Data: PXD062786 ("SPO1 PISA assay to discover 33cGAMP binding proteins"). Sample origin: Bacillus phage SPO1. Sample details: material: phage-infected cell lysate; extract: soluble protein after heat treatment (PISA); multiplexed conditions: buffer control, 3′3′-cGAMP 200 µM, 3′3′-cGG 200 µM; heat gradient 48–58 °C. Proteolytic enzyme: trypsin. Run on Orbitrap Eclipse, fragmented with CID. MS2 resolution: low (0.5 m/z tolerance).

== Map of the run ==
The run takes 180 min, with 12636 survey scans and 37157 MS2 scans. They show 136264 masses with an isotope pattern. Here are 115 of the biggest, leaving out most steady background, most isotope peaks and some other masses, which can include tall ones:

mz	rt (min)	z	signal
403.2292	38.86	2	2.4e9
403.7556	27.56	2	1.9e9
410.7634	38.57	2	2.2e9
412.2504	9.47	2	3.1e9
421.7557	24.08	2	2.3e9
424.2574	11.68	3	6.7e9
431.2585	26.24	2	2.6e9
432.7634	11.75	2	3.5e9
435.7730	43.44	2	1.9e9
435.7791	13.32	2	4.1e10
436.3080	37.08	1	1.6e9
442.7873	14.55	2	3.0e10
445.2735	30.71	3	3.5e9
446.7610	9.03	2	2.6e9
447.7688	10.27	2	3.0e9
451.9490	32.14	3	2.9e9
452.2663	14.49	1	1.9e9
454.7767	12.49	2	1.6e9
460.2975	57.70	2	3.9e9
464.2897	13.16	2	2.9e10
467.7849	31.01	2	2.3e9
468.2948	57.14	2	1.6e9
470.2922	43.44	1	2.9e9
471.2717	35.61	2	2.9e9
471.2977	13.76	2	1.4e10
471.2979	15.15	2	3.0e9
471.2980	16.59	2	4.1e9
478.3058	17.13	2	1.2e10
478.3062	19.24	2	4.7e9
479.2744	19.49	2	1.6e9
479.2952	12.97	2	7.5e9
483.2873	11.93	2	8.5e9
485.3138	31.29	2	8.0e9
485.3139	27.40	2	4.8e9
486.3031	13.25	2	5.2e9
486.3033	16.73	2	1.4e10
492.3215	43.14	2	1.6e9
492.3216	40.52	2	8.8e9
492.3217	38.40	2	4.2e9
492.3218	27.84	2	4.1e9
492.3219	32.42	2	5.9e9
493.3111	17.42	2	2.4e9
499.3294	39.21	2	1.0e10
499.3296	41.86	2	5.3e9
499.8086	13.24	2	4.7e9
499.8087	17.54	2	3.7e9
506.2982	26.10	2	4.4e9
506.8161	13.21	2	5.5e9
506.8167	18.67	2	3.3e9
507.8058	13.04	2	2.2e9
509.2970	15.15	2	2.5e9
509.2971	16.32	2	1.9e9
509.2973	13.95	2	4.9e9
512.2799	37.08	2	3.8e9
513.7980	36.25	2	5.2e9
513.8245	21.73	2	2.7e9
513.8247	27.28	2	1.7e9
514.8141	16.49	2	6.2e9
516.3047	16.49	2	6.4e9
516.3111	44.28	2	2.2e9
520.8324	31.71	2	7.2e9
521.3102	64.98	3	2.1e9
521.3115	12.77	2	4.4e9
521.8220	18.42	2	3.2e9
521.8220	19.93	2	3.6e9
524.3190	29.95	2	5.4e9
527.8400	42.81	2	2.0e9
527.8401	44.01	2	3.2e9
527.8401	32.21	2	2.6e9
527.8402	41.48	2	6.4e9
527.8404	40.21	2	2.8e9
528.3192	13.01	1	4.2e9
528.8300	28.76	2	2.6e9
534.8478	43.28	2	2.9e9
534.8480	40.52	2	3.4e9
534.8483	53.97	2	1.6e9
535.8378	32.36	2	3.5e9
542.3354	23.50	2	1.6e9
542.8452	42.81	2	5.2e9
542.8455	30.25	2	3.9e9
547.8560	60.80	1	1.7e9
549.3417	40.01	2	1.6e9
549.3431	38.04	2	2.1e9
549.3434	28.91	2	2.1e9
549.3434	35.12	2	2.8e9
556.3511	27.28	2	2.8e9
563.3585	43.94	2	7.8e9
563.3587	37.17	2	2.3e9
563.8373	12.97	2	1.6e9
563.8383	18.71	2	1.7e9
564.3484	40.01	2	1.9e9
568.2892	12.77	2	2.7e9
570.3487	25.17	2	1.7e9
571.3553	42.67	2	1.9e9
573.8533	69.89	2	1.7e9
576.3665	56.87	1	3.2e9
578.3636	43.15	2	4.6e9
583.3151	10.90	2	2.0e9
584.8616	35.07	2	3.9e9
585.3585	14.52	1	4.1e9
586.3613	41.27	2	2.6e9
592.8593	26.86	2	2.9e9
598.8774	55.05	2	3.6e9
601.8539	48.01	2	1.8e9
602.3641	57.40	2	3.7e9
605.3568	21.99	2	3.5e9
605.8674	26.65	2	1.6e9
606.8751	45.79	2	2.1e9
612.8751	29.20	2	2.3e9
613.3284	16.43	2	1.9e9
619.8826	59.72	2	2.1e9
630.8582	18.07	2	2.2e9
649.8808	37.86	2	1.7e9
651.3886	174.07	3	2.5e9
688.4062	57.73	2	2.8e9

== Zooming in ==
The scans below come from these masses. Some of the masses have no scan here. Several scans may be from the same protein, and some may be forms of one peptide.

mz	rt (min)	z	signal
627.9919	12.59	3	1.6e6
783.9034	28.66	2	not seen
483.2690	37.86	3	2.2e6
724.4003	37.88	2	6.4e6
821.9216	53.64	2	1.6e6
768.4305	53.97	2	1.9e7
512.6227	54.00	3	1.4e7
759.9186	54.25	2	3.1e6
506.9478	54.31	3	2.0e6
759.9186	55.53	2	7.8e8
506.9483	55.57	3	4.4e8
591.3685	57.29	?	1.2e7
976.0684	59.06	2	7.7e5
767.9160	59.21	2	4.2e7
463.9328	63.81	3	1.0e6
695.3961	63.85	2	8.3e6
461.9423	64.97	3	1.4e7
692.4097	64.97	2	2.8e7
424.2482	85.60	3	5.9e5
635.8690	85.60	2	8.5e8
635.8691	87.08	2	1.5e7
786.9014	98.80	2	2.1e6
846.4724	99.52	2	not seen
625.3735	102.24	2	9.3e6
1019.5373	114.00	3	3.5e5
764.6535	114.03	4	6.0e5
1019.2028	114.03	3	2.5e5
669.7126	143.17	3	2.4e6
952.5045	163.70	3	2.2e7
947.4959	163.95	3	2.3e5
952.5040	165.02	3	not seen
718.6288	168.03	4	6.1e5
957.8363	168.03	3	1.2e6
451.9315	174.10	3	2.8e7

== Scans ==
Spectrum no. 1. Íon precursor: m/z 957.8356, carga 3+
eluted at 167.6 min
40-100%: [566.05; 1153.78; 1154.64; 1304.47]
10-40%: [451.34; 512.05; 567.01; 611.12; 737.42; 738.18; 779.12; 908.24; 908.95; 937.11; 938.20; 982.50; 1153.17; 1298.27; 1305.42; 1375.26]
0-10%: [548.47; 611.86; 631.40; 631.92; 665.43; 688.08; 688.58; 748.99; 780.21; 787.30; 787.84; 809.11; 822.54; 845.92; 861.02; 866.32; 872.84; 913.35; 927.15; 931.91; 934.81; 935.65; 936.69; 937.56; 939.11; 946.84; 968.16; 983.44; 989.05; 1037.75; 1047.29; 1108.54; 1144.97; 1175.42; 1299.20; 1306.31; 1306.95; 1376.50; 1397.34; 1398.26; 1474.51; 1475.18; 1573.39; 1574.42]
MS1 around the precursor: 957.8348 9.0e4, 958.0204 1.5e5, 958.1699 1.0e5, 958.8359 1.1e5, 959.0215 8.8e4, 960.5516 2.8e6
What each peak is:
y1 +K[TMTpro] 451.34
y2 +D 566.05
y4 +NV 779.12
y5 +E 908.24
y8 +M[Oxidation]NE 1298.27
y9 +V 1397.34
b4 809.11
b5 +Q 937.11
b9 1375.26
b9++ 688.08
b10 +V 1474.51
b10++ 738.18
b11++ +V 787.30
b14++ +M[Oxidation]NE 982.50
b17++ +ENV 1153.78
b13-H2O++ 908.95
b15-H2O++ 1037.75
y4 M+1 780.21
y8 M+1 1299.20
y9 M+1 1398.26
Putative peptide: [TMTpro]-VM[Dioxidation]ELQPDLIVVM[Oxidation]NEENVDK[TMTpro] - fairly high, 85%; else something else - very low, 15%

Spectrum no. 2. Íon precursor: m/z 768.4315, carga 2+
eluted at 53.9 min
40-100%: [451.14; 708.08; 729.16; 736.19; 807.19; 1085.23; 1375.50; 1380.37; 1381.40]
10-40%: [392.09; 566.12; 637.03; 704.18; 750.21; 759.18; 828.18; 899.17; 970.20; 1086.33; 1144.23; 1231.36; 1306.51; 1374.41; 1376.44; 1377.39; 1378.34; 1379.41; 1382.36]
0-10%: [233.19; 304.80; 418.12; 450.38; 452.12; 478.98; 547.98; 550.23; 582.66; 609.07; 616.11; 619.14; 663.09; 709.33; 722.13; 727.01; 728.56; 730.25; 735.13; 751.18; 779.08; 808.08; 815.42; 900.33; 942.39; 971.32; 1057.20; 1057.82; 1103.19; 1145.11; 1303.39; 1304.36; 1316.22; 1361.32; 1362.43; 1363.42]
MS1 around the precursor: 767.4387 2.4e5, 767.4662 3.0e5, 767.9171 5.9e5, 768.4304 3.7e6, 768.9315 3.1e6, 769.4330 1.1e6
What each peak is:
y2 +DK[TMTpro] 566.12
y3 +Y 729.16
y4 +V 828.18
y5 +A 899.17
y8 +SSA 1144.23
b1 +[TMTpro]-S 392.09
b2 +S 478.98
b4 +SA 637.03
b5 +A 708.08
b6 +V 807.19
b8 +YD 1085.23
b4-H2O 619.14
a4 609.07
y1 or a2 451.14
y6 or b7 970.20
precursor-H2O++ 759.18
y3 M+1 730.25
b6 M+1 808.08
y5 M+1 900.33
b8 M+1 1086.33
y8 M+1 1145.11
Putative peptide: [TMTpro]-SSSAAVYDK[TMTpro] - high, 99%

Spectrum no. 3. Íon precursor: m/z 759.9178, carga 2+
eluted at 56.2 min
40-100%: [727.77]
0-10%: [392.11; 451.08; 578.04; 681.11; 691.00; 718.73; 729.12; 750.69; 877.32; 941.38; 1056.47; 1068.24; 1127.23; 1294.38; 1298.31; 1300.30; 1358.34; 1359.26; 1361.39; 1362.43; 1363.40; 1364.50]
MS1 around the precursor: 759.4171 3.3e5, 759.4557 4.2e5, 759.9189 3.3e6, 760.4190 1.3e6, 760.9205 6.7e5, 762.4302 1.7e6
What each peak is:
y1 +K[TMTpro] 451.08
y3 +TE 681.11
y5 +LM[Oxidation] 941.38
b3 +[TMTpro]-SAD 578.04
b7 1068.24
precursor-H2O++ 750.69
Putative peptide: [TMTpro]-SADLM[Oxidation]TEK[TMTpro] - fairly high, 90%

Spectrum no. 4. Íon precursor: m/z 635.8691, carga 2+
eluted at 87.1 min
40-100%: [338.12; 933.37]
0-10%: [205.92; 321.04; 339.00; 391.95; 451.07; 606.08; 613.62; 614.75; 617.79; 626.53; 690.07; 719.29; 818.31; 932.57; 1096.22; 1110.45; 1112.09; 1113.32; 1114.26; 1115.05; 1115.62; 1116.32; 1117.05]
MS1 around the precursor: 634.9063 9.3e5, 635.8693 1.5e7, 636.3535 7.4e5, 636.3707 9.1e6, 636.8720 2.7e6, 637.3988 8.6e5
What each peak is:
y2 +YR 338.12
b3 +[TMTpro]-STI 606.08
b4 +I 719.29
b5 +V 818.31
b6 +D 933.37
y2-NH3 321.04
Putative peptide: [TMTpro]-STIIVDYR - high, 99%

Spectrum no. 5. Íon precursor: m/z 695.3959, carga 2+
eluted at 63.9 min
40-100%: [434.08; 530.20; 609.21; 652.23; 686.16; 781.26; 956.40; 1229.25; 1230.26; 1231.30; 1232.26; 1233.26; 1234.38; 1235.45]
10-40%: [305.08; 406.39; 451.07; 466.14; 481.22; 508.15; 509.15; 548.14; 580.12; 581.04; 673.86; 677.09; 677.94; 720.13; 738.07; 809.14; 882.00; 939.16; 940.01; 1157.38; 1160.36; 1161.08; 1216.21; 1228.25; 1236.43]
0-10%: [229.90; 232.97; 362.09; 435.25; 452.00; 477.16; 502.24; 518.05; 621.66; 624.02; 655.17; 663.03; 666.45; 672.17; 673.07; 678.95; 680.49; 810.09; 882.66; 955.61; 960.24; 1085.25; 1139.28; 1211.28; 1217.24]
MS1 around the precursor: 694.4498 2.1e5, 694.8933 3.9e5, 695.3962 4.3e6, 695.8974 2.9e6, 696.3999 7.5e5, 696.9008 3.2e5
What each peak is:
y1 +K[TMTpro] 451.07
y2 +G 508.15
y3 +T 609.21
y4 +E 738.07
y5 +A 809.14
y6 +F 956.40
b1 +[TMTpro]-E 434.08
b2 +F 581.04
b3 +A 652.23
b4 +E 781.26
b6 +TG 939.16
y4-H2O 720.13
a3 624.02
precursor-H2O++ 686.16
b1 M+1 435.25
y1 M+1 452.00
y5 M+1 810.09
b6 M+1 940.01
Putative peptide: [TMTpro]-EFAETGK[TMTpro] - high, 99%

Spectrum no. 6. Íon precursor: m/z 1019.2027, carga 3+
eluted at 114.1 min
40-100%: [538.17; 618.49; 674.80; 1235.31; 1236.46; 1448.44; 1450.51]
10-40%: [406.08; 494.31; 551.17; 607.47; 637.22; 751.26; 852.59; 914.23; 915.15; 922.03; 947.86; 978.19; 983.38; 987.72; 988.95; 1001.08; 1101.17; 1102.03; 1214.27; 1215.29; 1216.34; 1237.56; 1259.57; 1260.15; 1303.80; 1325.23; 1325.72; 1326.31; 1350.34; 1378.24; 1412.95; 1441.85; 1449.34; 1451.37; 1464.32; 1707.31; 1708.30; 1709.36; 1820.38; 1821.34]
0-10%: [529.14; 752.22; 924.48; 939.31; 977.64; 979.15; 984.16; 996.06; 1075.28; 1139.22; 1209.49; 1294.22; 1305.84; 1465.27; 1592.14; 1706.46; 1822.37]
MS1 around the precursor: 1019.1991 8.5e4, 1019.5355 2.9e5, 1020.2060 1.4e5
What each peak is:
y2 +SK[TMTpro] 538.17
y3 +V 637.22
y4 +N 751.26
y5 +Y 914.23
y8 +PSH 1235.31
y8++ 618.49
y9++ +I 674.80
y14++ 978.19
y20++ 1325.72
b1 +[TMTpro]-T 406.08
b19++ 1259.57
b20-H2O++ 1294.22
y4 M+1 752.22
y5 M+1 915.15
y8 M+1 1236.46
Putative peptide: [TMTpro]-TPENNQIIYSQDIPSHYNVSK[TMTpro] - high, 99%

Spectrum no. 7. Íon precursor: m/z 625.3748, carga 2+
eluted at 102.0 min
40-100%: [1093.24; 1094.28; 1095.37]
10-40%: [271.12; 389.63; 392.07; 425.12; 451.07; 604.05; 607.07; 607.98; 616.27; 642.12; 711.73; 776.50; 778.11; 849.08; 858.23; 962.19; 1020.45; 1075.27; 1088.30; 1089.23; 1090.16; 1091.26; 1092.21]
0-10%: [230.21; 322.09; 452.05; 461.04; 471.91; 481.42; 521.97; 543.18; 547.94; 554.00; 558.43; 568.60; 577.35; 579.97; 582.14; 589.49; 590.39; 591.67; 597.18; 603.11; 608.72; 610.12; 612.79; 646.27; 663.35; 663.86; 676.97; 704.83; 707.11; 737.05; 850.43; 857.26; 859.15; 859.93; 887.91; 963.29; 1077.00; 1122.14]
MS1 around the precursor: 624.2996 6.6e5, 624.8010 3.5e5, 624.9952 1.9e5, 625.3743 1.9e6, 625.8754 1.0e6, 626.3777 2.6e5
What each peak is:
y5 543.18
y6 +V 642.12
y8 +SE 858.23
b1 +[TMTpro]-S 392.07
b3 +SE 607.98
b4 +V 707.11
b5 +A 778.11
b6 +A 849.08
b7 +I 962.19
b8 +L 1075.27
b2-H2O 461.04
a2 451.07
a3 579.97
precursor-H2O++ 616.27
y8 M+1 859.15
b7 M+1 963.29
Putative peptide: [TMTpro]-SSEVAAILR - high, 99%

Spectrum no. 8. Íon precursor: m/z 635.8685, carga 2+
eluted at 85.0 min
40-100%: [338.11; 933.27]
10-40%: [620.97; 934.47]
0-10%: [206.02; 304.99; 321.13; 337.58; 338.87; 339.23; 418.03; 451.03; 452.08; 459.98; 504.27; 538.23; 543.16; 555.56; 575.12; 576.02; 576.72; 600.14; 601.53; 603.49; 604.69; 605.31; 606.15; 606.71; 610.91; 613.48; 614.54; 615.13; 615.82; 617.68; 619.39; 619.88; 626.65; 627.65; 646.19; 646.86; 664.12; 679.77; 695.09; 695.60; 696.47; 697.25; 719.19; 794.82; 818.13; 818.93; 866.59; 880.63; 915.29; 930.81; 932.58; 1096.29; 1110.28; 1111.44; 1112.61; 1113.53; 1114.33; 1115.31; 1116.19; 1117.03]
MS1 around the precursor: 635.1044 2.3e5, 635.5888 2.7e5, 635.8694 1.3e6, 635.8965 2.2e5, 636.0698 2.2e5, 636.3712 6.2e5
Same precursor as scan 4, but 2 min earlier. Recurring here: scan 4's b3, b4, b6 and y2.
What each peak is:
y2 +YR 338.11
b3 +[TMTpro]-STI 606.15
b4 +I 719.19
b6 +VD 933.27
b7 +Y 1096.29
b6-H2O 915.29
precursor-H2O++ 626.65
b6 M+1 934.47
Putative peptide: [TMTpro]-STIIVDYR - fairly high, 90%

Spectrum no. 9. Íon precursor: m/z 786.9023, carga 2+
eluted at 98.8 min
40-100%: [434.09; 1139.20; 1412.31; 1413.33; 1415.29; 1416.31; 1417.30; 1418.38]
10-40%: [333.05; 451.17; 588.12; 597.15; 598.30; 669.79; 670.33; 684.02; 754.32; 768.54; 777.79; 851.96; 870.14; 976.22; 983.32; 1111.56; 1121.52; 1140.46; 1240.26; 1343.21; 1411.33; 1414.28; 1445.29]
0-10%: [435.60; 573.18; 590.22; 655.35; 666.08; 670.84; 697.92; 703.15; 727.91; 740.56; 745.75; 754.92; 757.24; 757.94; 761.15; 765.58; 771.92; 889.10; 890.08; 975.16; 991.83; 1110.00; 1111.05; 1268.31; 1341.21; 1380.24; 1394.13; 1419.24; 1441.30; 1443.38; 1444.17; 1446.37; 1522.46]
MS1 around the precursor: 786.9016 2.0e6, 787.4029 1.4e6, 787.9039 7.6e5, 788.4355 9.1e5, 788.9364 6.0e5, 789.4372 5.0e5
What each peak is:
y3 +SAR 333.05
y5 +QE 590.22
y6 +L 703.15
y7 +W 889.10
y8 +S 976.22
y9 +Y 1139.20
b1 +[TMTpro]-E 434.09
b2 +Y 597.15
b3 +S 684.02
b4 +W 870.14
b5 +L 983.32
b6 +Q 1111.56
b7 +E 1240.26
b3-H2O 666.08
b9-H2O 1380.24
precursor-H2O++ 777.79
Putative peptide: [TMTpro]-EYSWLQESAR - high, 99%

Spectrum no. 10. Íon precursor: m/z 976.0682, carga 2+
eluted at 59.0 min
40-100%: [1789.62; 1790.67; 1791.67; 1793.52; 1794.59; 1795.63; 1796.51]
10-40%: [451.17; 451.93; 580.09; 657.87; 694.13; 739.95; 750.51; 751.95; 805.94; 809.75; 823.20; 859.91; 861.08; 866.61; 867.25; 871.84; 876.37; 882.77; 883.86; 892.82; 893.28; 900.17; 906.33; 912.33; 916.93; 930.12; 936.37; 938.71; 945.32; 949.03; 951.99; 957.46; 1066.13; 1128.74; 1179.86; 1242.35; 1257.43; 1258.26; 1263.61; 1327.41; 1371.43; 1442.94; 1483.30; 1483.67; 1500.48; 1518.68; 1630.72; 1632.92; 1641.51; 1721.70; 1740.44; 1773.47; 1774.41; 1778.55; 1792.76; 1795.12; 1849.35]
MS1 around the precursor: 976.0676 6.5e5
What each peak is:
y1 +K[TMTpro] 451.17
y2 +E 580.09
y3 +N 694.13
y4 +E 823.20
y7 +K[TMTpro]VE 1483.67
b2 +[TMTpro]-YK[TMTpro] 900.17
b5 +VEE 1257.43
b6 +N 1371.43
b7 +E 1500.48
b5 M+1 1258.26
Putative peptide: [TMTpro]-YK[TMTpro]VEENEK[TMTpro] - fairly high, 90%

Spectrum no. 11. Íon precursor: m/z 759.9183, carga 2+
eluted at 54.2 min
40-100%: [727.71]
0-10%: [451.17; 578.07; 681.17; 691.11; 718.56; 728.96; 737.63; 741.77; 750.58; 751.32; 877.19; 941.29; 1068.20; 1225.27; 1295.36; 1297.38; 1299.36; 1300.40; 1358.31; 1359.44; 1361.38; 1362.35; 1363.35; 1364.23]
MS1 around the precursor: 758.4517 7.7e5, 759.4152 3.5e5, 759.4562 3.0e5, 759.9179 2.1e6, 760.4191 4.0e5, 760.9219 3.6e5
The same precursor as scan 3, but 2 min earlier. Recurring here: that scan's b3, b7, y1, y3 and y5.
What each peak is:
y1 +K[TMTpro] 451.17
y3 +TE 681.17
y5 +LM[Oxidation] 941.29
b3 +[TMTpro]-SAD 578.07
b7 1068.20
precursor-H2O++ 750.58
Putative peptide: [TMTpro]-SADLM[Oxidation]TEK[TMTpro] - fairly high, 90%

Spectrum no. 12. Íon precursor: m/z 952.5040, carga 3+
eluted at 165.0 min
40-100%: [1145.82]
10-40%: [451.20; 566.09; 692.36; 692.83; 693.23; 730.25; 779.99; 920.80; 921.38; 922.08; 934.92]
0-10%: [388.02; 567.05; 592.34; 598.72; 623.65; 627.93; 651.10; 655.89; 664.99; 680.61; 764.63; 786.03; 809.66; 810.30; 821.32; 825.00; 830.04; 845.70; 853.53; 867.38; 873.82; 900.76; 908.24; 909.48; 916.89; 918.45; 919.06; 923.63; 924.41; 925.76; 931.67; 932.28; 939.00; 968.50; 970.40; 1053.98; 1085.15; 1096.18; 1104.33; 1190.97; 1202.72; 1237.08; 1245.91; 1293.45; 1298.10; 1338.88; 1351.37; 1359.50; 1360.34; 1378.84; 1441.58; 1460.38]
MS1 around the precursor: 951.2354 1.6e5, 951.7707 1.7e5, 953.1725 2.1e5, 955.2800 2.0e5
Against scan 1, this peptide measures about 15.99 Da lighter. Recurring here: that scan's y1, y2 and y5. Shifted by that mass, divided by the ion's charge: scan 1's b5 to 921.38, b9 to 1359.50, b10++ to 730.25, b17++ to 1145.82.
What each peak is:
y1 +K[TMTpro] 451.20
y2 +D 566.09
y3 +V 664.99
y5 +EN 908.24
b5 921.38
b9 1359.50
b10++ +V 730.25
b17++ 1145.82
y2 M+1 567.05
Putative peptide: [TMTpro]-VM[Oxidation]ELQPDLIVVM[Oxidation]NEENVDK[TMTpro] - fairly high, 90%

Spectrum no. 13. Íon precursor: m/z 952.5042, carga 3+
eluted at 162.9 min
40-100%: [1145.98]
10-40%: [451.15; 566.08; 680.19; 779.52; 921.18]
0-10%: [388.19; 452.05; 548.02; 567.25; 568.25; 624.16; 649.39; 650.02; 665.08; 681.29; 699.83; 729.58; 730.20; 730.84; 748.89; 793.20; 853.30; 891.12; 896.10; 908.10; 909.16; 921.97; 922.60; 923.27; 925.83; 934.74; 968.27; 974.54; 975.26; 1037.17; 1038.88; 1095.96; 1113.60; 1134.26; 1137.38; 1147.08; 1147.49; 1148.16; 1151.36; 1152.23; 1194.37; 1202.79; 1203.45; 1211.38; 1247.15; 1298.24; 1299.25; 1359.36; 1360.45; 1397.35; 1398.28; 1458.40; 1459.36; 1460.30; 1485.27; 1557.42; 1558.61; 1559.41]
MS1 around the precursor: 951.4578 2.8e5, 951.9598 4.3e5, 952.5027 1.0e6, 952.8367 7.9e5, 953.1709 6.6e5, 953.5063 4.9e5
Same precursor as scan 12, but 2 min earlier. The peaks in common include scan 12's b5, b9, b17++, y1, y2, y3 and y5.
What each peak is:
y1 +K[TMTpro] 451.15
y2 +D 566.08
y3 +V 665.08
y5 +EN 908.10
y7 +NE 1151.36
y8 +M[Oxidation] 1298.24
y9 +V 1397.35
y10++ +V 748.89
b4 793.20
b5 +Q 921.18
b9 1359.36
b10 +V 1458.40
b10++ 729.58
b11 +V 1557.42
b11++ 779.52
b15++ 1038.88
b17++ +NV 1145.98
y2-H2O 548.02
y7-NH3 1134.26
b3 or b9++ 680.19
y1 M+1 452.05
y2 M+1 567.25
y5 M+1 909.16
y8 M+1 1299.25
y9 M+1 1398.28
b10 M+1 1459.36
Putative peptide: [TMTpro]-VM[Oxidation]ELQPDLIVVM[Oxidation]NEENVDK[TMTpro] - high, 99%

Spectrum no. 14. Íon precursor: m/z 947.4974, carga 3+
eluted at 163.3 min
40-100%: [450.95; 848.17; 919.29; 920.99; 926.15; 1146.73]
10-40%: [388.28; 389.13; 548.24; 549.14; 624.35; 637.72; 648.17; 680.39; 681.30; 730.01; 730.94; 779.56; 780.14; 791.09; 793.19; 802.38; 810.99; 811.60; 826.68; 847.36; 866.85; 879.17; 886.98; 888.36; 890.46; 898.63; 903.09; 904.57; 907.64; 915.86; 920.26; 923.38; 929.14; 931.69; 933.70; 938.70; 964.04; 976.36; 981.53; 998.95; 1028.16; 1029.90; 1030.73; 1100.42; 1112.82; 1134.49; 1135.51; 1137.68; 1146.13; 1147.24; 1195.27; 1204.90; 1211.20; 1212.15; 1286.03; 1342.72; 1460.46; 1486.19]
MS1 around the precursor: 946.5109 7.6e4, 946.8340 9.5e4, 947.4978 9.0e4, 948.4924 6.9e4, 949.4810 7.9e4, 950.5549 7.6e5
What each peak is: no assignments
Putative peptide: none found

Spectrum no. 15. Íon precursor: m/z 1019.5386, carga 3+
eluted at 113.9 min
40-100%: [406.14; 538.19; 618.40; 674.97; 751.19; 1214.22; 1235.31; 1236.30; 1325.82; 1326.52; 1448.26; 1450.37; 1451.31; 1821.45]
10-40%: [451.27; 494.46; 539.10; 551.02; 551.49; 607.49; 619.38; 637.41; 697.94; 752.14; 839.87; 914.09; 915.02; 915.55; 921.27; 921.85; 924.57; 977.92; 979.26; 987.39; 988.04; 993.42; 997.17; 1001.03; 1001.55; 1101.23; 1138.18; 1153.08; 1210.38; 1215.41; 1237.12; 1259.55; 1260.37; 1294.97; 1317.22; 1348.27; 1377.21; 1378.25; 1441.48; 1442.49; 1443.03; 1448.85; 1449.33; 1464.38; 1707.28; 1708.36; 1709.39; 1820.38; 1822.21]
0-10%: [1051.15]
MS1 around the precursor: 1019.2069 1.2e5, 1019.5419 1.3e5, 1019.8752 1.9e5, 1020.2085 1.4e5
What each peak is:
y1 +K[TMTpro] 451.27
y2 +S 538.19
y4 +NV 751.19
y5 +Y 914.09
y6 +H 1051.15
y7 +S 1138.18
y8 +P 1235.31
y8++ 618.40
y9 +I 1348.27
y9++ 674.97
y12++ +SQD 839.87
y13++ +Y 921.85
y14++ +I 977.92
y20++ 1325.82
b1 +[TMTpro]-T 406.14
b6 988.04
b7 +I 1101.23
b8 +I 1214.22
b10 +YS 1464.38
b17++ 1153.08
b18++ +N 1210.38
b19++ +V 1259.55
y2 M+1 539.10
y4 M+1 752.14
y5 M+1 915.02
b8 M+1 1215.41
Putative peptide: [TMTpro]-TPENNQIIYSQDIPSHYNVSK[TMTpro] at M+1 - high, 99%

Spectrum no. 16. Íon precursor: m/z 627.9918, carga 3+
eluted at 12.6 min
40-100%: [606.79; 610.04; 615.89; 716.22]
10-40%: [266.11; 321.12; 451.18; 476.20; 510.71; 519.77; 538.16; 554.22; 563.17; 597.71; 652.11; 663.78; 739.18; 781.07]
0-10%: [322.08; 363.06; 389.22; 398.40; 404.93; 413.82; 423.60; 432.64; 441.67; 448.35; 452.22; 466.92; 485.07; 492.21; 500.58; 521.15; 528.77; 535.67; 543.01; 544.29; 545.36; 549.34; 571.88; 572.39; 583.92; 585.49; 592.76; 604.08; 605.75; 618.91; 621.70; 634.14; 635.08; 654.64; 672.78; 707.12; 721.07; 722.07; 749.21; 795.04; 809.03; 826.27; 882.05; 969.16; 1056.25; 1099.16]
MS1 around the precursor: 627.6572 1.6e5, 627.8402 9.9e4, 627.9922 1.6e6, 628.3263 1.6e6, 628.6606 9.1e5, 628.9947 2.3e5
What each peak is:
y1 +K[TMTpro] 451.18
y2 +S 538.16
y3 +N 652.11
y4 +S 739.18
y5 +S 826.27
y7++ +SS 500.58
y8++ +S 544.29
b6++ 441.67
b7 +S 969.16
b7++ 485.07
b8 +S 1056.25
b10++ +SS 615.89
b11++ +N 672.78
b12++ +S 716.22
y2-NH3 521.15
y3-H2O 634.14
y3-NH3 635.08
y4-NH3 722.07
b6-H2O++ 432.64
b7-H2O++ 476.20
b8-H2O++ 519.77
b9-H2O++ 563.17
b10-H2O++ 606.79
b11-H2O++ 663.78
y1 M+1 452.22
Putative peptide: [TMTpro]-TSNSTSSSSSNSK[TMTpro] - high, 99%

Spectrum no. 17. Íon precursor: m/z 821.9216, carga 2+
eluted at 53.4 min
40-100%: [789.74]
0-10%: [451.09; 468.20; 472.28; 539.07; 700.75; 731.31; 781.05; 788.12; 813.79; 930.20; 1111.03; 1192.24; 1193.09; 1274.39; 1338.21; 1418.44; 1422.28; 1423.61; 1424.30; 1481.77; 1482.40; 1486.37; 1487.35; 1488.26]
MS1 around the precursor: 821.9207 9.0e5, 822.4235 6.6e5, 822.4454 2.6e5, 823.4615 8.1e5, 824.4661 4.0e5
What each peak is:
y1 +K[TMTpro] 451.09
b1 +[TMTpro]-Y 468.20
b2 +A 539.07
b5 +NYN 930.20
b7 +M[Oxidation]D 1192.24
b7 M+1 1193.09
Putative peptide: [TMTpro]-YANYNM[Oxidation]DK[TMTpro] - medium, 65%; else something else - very low, 35%

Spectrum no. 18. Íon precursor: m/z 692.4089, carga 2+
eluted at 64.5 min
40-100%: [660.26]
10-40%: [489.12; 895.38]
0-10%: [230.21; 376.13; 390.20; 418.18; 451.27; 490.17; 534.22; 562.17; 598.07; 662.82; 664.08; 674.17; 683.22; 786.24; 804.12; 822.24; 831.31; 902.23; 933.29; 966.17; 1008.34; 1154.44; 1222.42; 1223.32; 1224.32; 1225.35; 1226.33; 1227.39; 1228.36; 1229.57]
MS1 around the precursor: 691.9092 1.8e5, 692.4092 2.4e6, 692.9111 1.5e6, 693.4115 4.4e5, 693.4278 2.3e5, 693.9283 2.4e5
What each peak is:
y1 +K[TMTpro] 451.27
y5 895.38
y6 +A 966.17
b1 +[TMTpro]-L 418.18
b2 +A 489.12
b5 +PAE 786.24
b6 +M[Oxidation] 933.29
precursor-H2O++ 683.22
b2 M+1 490.17
Putative peptide: [TMTpro]-LAPAEM[Oxidation]K[TMTpro] - fairly high, 95%

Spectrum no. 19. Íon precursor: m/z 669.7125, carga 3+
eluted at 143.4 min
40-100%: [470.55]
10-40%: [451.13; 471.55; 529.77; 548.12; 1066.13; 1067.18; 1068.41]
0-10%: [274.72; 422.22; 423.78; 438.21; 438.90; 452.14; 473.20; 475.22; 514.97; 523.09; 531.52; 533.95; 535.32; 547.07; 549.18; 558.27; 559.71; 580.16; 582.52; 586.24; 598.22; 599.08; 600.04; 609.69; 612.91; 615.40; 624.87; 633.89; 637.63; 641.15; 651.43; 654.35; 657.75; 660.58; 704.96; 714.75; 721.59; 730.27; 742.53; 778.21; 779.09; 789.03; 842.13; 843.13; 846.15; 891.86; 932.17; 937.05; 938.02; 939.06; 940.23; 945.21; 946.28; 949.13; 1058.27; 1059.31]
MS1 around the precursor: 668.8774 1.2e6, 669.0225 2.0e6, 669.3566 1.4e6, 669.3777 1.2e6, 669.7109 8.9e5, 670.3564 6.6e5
What each peak is:
y1 +K[TMTpro] 451.13
y2 +P 548.12
y4 +DD 778.21
y6 +GN 949.13
y6++ 475.22
y7++ +L 531.52
b5 846.15
b6 +V 945.21
b6++ 473.20
b7 +L 1058.27
b7++ 529.77
b8++ +G 558.27
b11++ +NDD 730.27
y1 M+1 452.14
b6 M+1 946.28
b7 M+1 1059.31
Putative peptide: [TMTpro]-EIEIGVLGNDDPK[TMTpro] - high, 99%

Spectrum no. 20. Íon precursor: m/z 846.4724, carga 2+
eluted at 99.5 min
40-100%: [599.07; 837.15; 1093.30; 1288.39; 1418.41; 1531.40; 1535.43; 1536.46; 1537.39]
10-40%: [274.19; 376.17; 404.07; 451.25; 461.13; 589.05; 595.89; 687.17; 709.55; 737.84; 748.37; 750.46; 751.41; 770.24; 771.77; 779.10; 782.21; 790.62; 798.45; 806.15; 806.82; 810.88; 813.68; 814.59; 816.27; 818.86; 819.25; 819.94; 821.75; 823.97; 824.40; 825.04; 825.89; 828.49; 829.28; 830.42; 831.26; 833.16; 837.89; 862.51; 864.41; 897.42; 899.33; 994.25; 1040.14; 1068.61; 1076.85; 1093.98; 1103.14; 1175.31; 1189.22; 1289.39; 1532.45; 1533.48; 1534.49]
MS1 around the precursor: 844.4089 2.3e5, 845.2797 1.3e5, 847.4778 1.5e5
What each peak is:
y5 599.07
y12 1288.39
b1 +[TMTpro]-V 404.07
b2 +G 461.13
b4 +GA 589.05
b7 +NYQ 994.25
b8 +V 1093.30
b11 +PVE 1418.41
a1 376.17
precursor-H2O++ 837.15
Putative peptide: [TMTpro]-VGGANYQVPVEVR - high, 98%

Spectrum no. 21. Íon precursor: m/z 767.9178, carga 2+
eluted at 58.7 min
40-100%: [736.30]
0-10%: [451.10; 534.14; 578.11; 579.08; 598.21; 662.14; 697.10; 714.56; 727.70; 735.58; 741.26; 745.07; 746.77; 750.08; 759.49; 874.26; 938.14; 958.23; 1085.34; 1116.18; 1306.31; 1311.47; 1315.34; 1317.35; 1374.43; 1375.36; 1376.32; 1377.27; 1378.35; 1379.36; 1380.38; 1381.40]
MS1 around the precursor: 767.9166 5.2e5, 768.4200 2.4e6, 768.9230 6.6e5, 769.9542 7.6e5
What each peak is: no assignments
Putative peptide: not identified

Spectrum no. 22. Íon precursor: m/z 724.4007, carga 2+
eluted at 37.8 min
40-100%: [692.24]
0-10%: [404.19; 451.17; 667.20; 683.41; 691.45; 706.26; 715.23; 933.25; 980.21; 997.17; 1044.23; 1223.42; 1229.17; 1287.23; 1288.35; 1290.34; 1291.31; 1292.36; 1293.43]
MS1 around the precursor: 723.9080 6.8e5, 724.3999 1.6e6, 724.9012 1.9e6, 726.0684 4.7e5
What each peak is:
y1 +K[TMTpro] 451.17
y3 +TD 667.20
y6 +TM[Oxidation]E 1044.23
b1 +[TMTpro]-V 404.19
b6 997.17
Putative peptide: [TMTpro]-VTM[Oxidation]ETDK[TMTpro] - fairly high, 90%

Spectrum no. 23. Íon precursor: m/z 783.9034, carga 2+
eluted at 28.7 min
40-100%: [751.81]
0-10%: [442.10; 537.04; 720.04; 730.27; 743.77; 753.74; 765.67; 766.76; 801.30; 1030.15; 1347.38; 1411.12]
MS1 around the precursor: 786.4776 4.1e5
What each peak is:
b1 +[TMTpro]-H 442.10
Putative peptide: [TMTpro]-HQM[Oxidation]ALEYAAGR - low, 60%; else something else - low, 40%

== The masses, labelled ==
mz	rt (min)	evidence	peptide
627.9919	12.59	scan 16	[TMTpro]-TSNSTSSSSSNSK[TMTpro]
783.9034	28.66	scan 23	[TMTpro]-HQM[Oxidation]ALEYAAGR (uncertain)
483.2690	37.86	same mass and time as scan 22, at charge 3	[TMTpro]-VTM[Oxidation]ETDK[TMTpro]
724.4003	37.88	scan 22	[TMTpro]-VTM[Oxidation]ETDK[TMTpro]
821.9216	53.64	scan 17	[TMTpro]-YANYNM[Oxidation]DK[TMTpro] (uncertain)
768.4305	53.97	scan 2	[TMTpro]-SSSAAVYDK[TMTpro]
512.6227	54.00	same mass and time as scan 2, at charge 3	[TMTpro]-SSSAAVYDK[TMTpro]
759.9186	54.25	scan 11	[TMTpro]-SADLM[Oxidation]TEK[TMTpro]
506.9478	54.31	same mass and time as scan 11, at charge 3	[TMTpro]-SADLM[Oxidation]TEK[TMTpro]
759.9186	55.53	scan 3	[TMTpro]-SADLM[Oxidation]TEK[TMTpro]
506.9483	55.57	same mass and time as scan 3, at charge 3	[TMTpro]-SADLM[Oxidation]TEK[TMTpro]
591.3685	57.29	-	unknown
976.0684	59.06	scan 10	[TMTpro]-YK[TMTpro]VEENEK[TMTpro]
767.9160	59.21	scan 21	unknown
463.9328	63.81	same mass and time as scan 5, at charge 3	[TMTpro]-EFAETGK[TMTpro]
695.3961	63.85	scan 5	[TMTpro]-EFAETGK[TMTpro]
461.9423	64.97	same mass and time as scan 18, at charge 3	[TMTpro]-LAPAEM[Oxidation]K[TMTpro]
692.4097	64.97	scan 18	[TMTpro]-LAPAEM[Oxidation]K[TMTpro]
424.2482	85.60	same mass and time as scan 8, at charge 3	[TMTpro]-STIIVDYR
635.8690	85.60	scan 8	[TMTpro]-STIIVDYR
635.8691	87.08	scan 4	[TMTpro]-STIIVDYR
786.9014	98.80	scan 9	[TMTpro]-EYSWLQESAR
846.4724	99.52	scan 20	[TMTpro]-VGGANYQVPVEVR
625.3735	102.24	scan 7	[TMTpro]-SSEVAAILR
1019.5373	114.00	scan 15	[TMTpro]-TPENNQIIYSQDIPSHYNVSK[TMTpro] at M+1
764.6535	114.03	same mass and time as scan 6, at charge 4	[TMTpro]-TPENNQIIYSQDIPSHYNVSK[TMTpro]
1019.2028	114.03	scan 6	[TMTpro]-TPENNQIIYSQDIPSHYNVSK[TMTpro]
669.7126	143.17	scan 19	[TMTpro]-EIEIGVLGNDDPK[TMTpro]
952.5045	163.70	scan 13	[TMTpro]-VM[Oxidation]ELQPDLIVVM[Oxidation]NEENVDK[TMTpro]
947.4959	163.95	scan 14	unknown
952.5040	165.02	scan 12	[TMTpro]-VM[Oxidation]ELQPDLIVVM[Oxidation]NEENVDK[TMTpro]
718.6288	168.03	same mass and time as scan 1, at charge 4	[TMTpro]-VM[Dioxidation]ELQPDLIVVM[Oxidation]NEENVDK[TMTpro]
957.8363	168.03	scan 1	[TMTpro]-VM[Dioxidation]ELQPDLIVVM[Oxidation]NEENVDK[TMTpro]
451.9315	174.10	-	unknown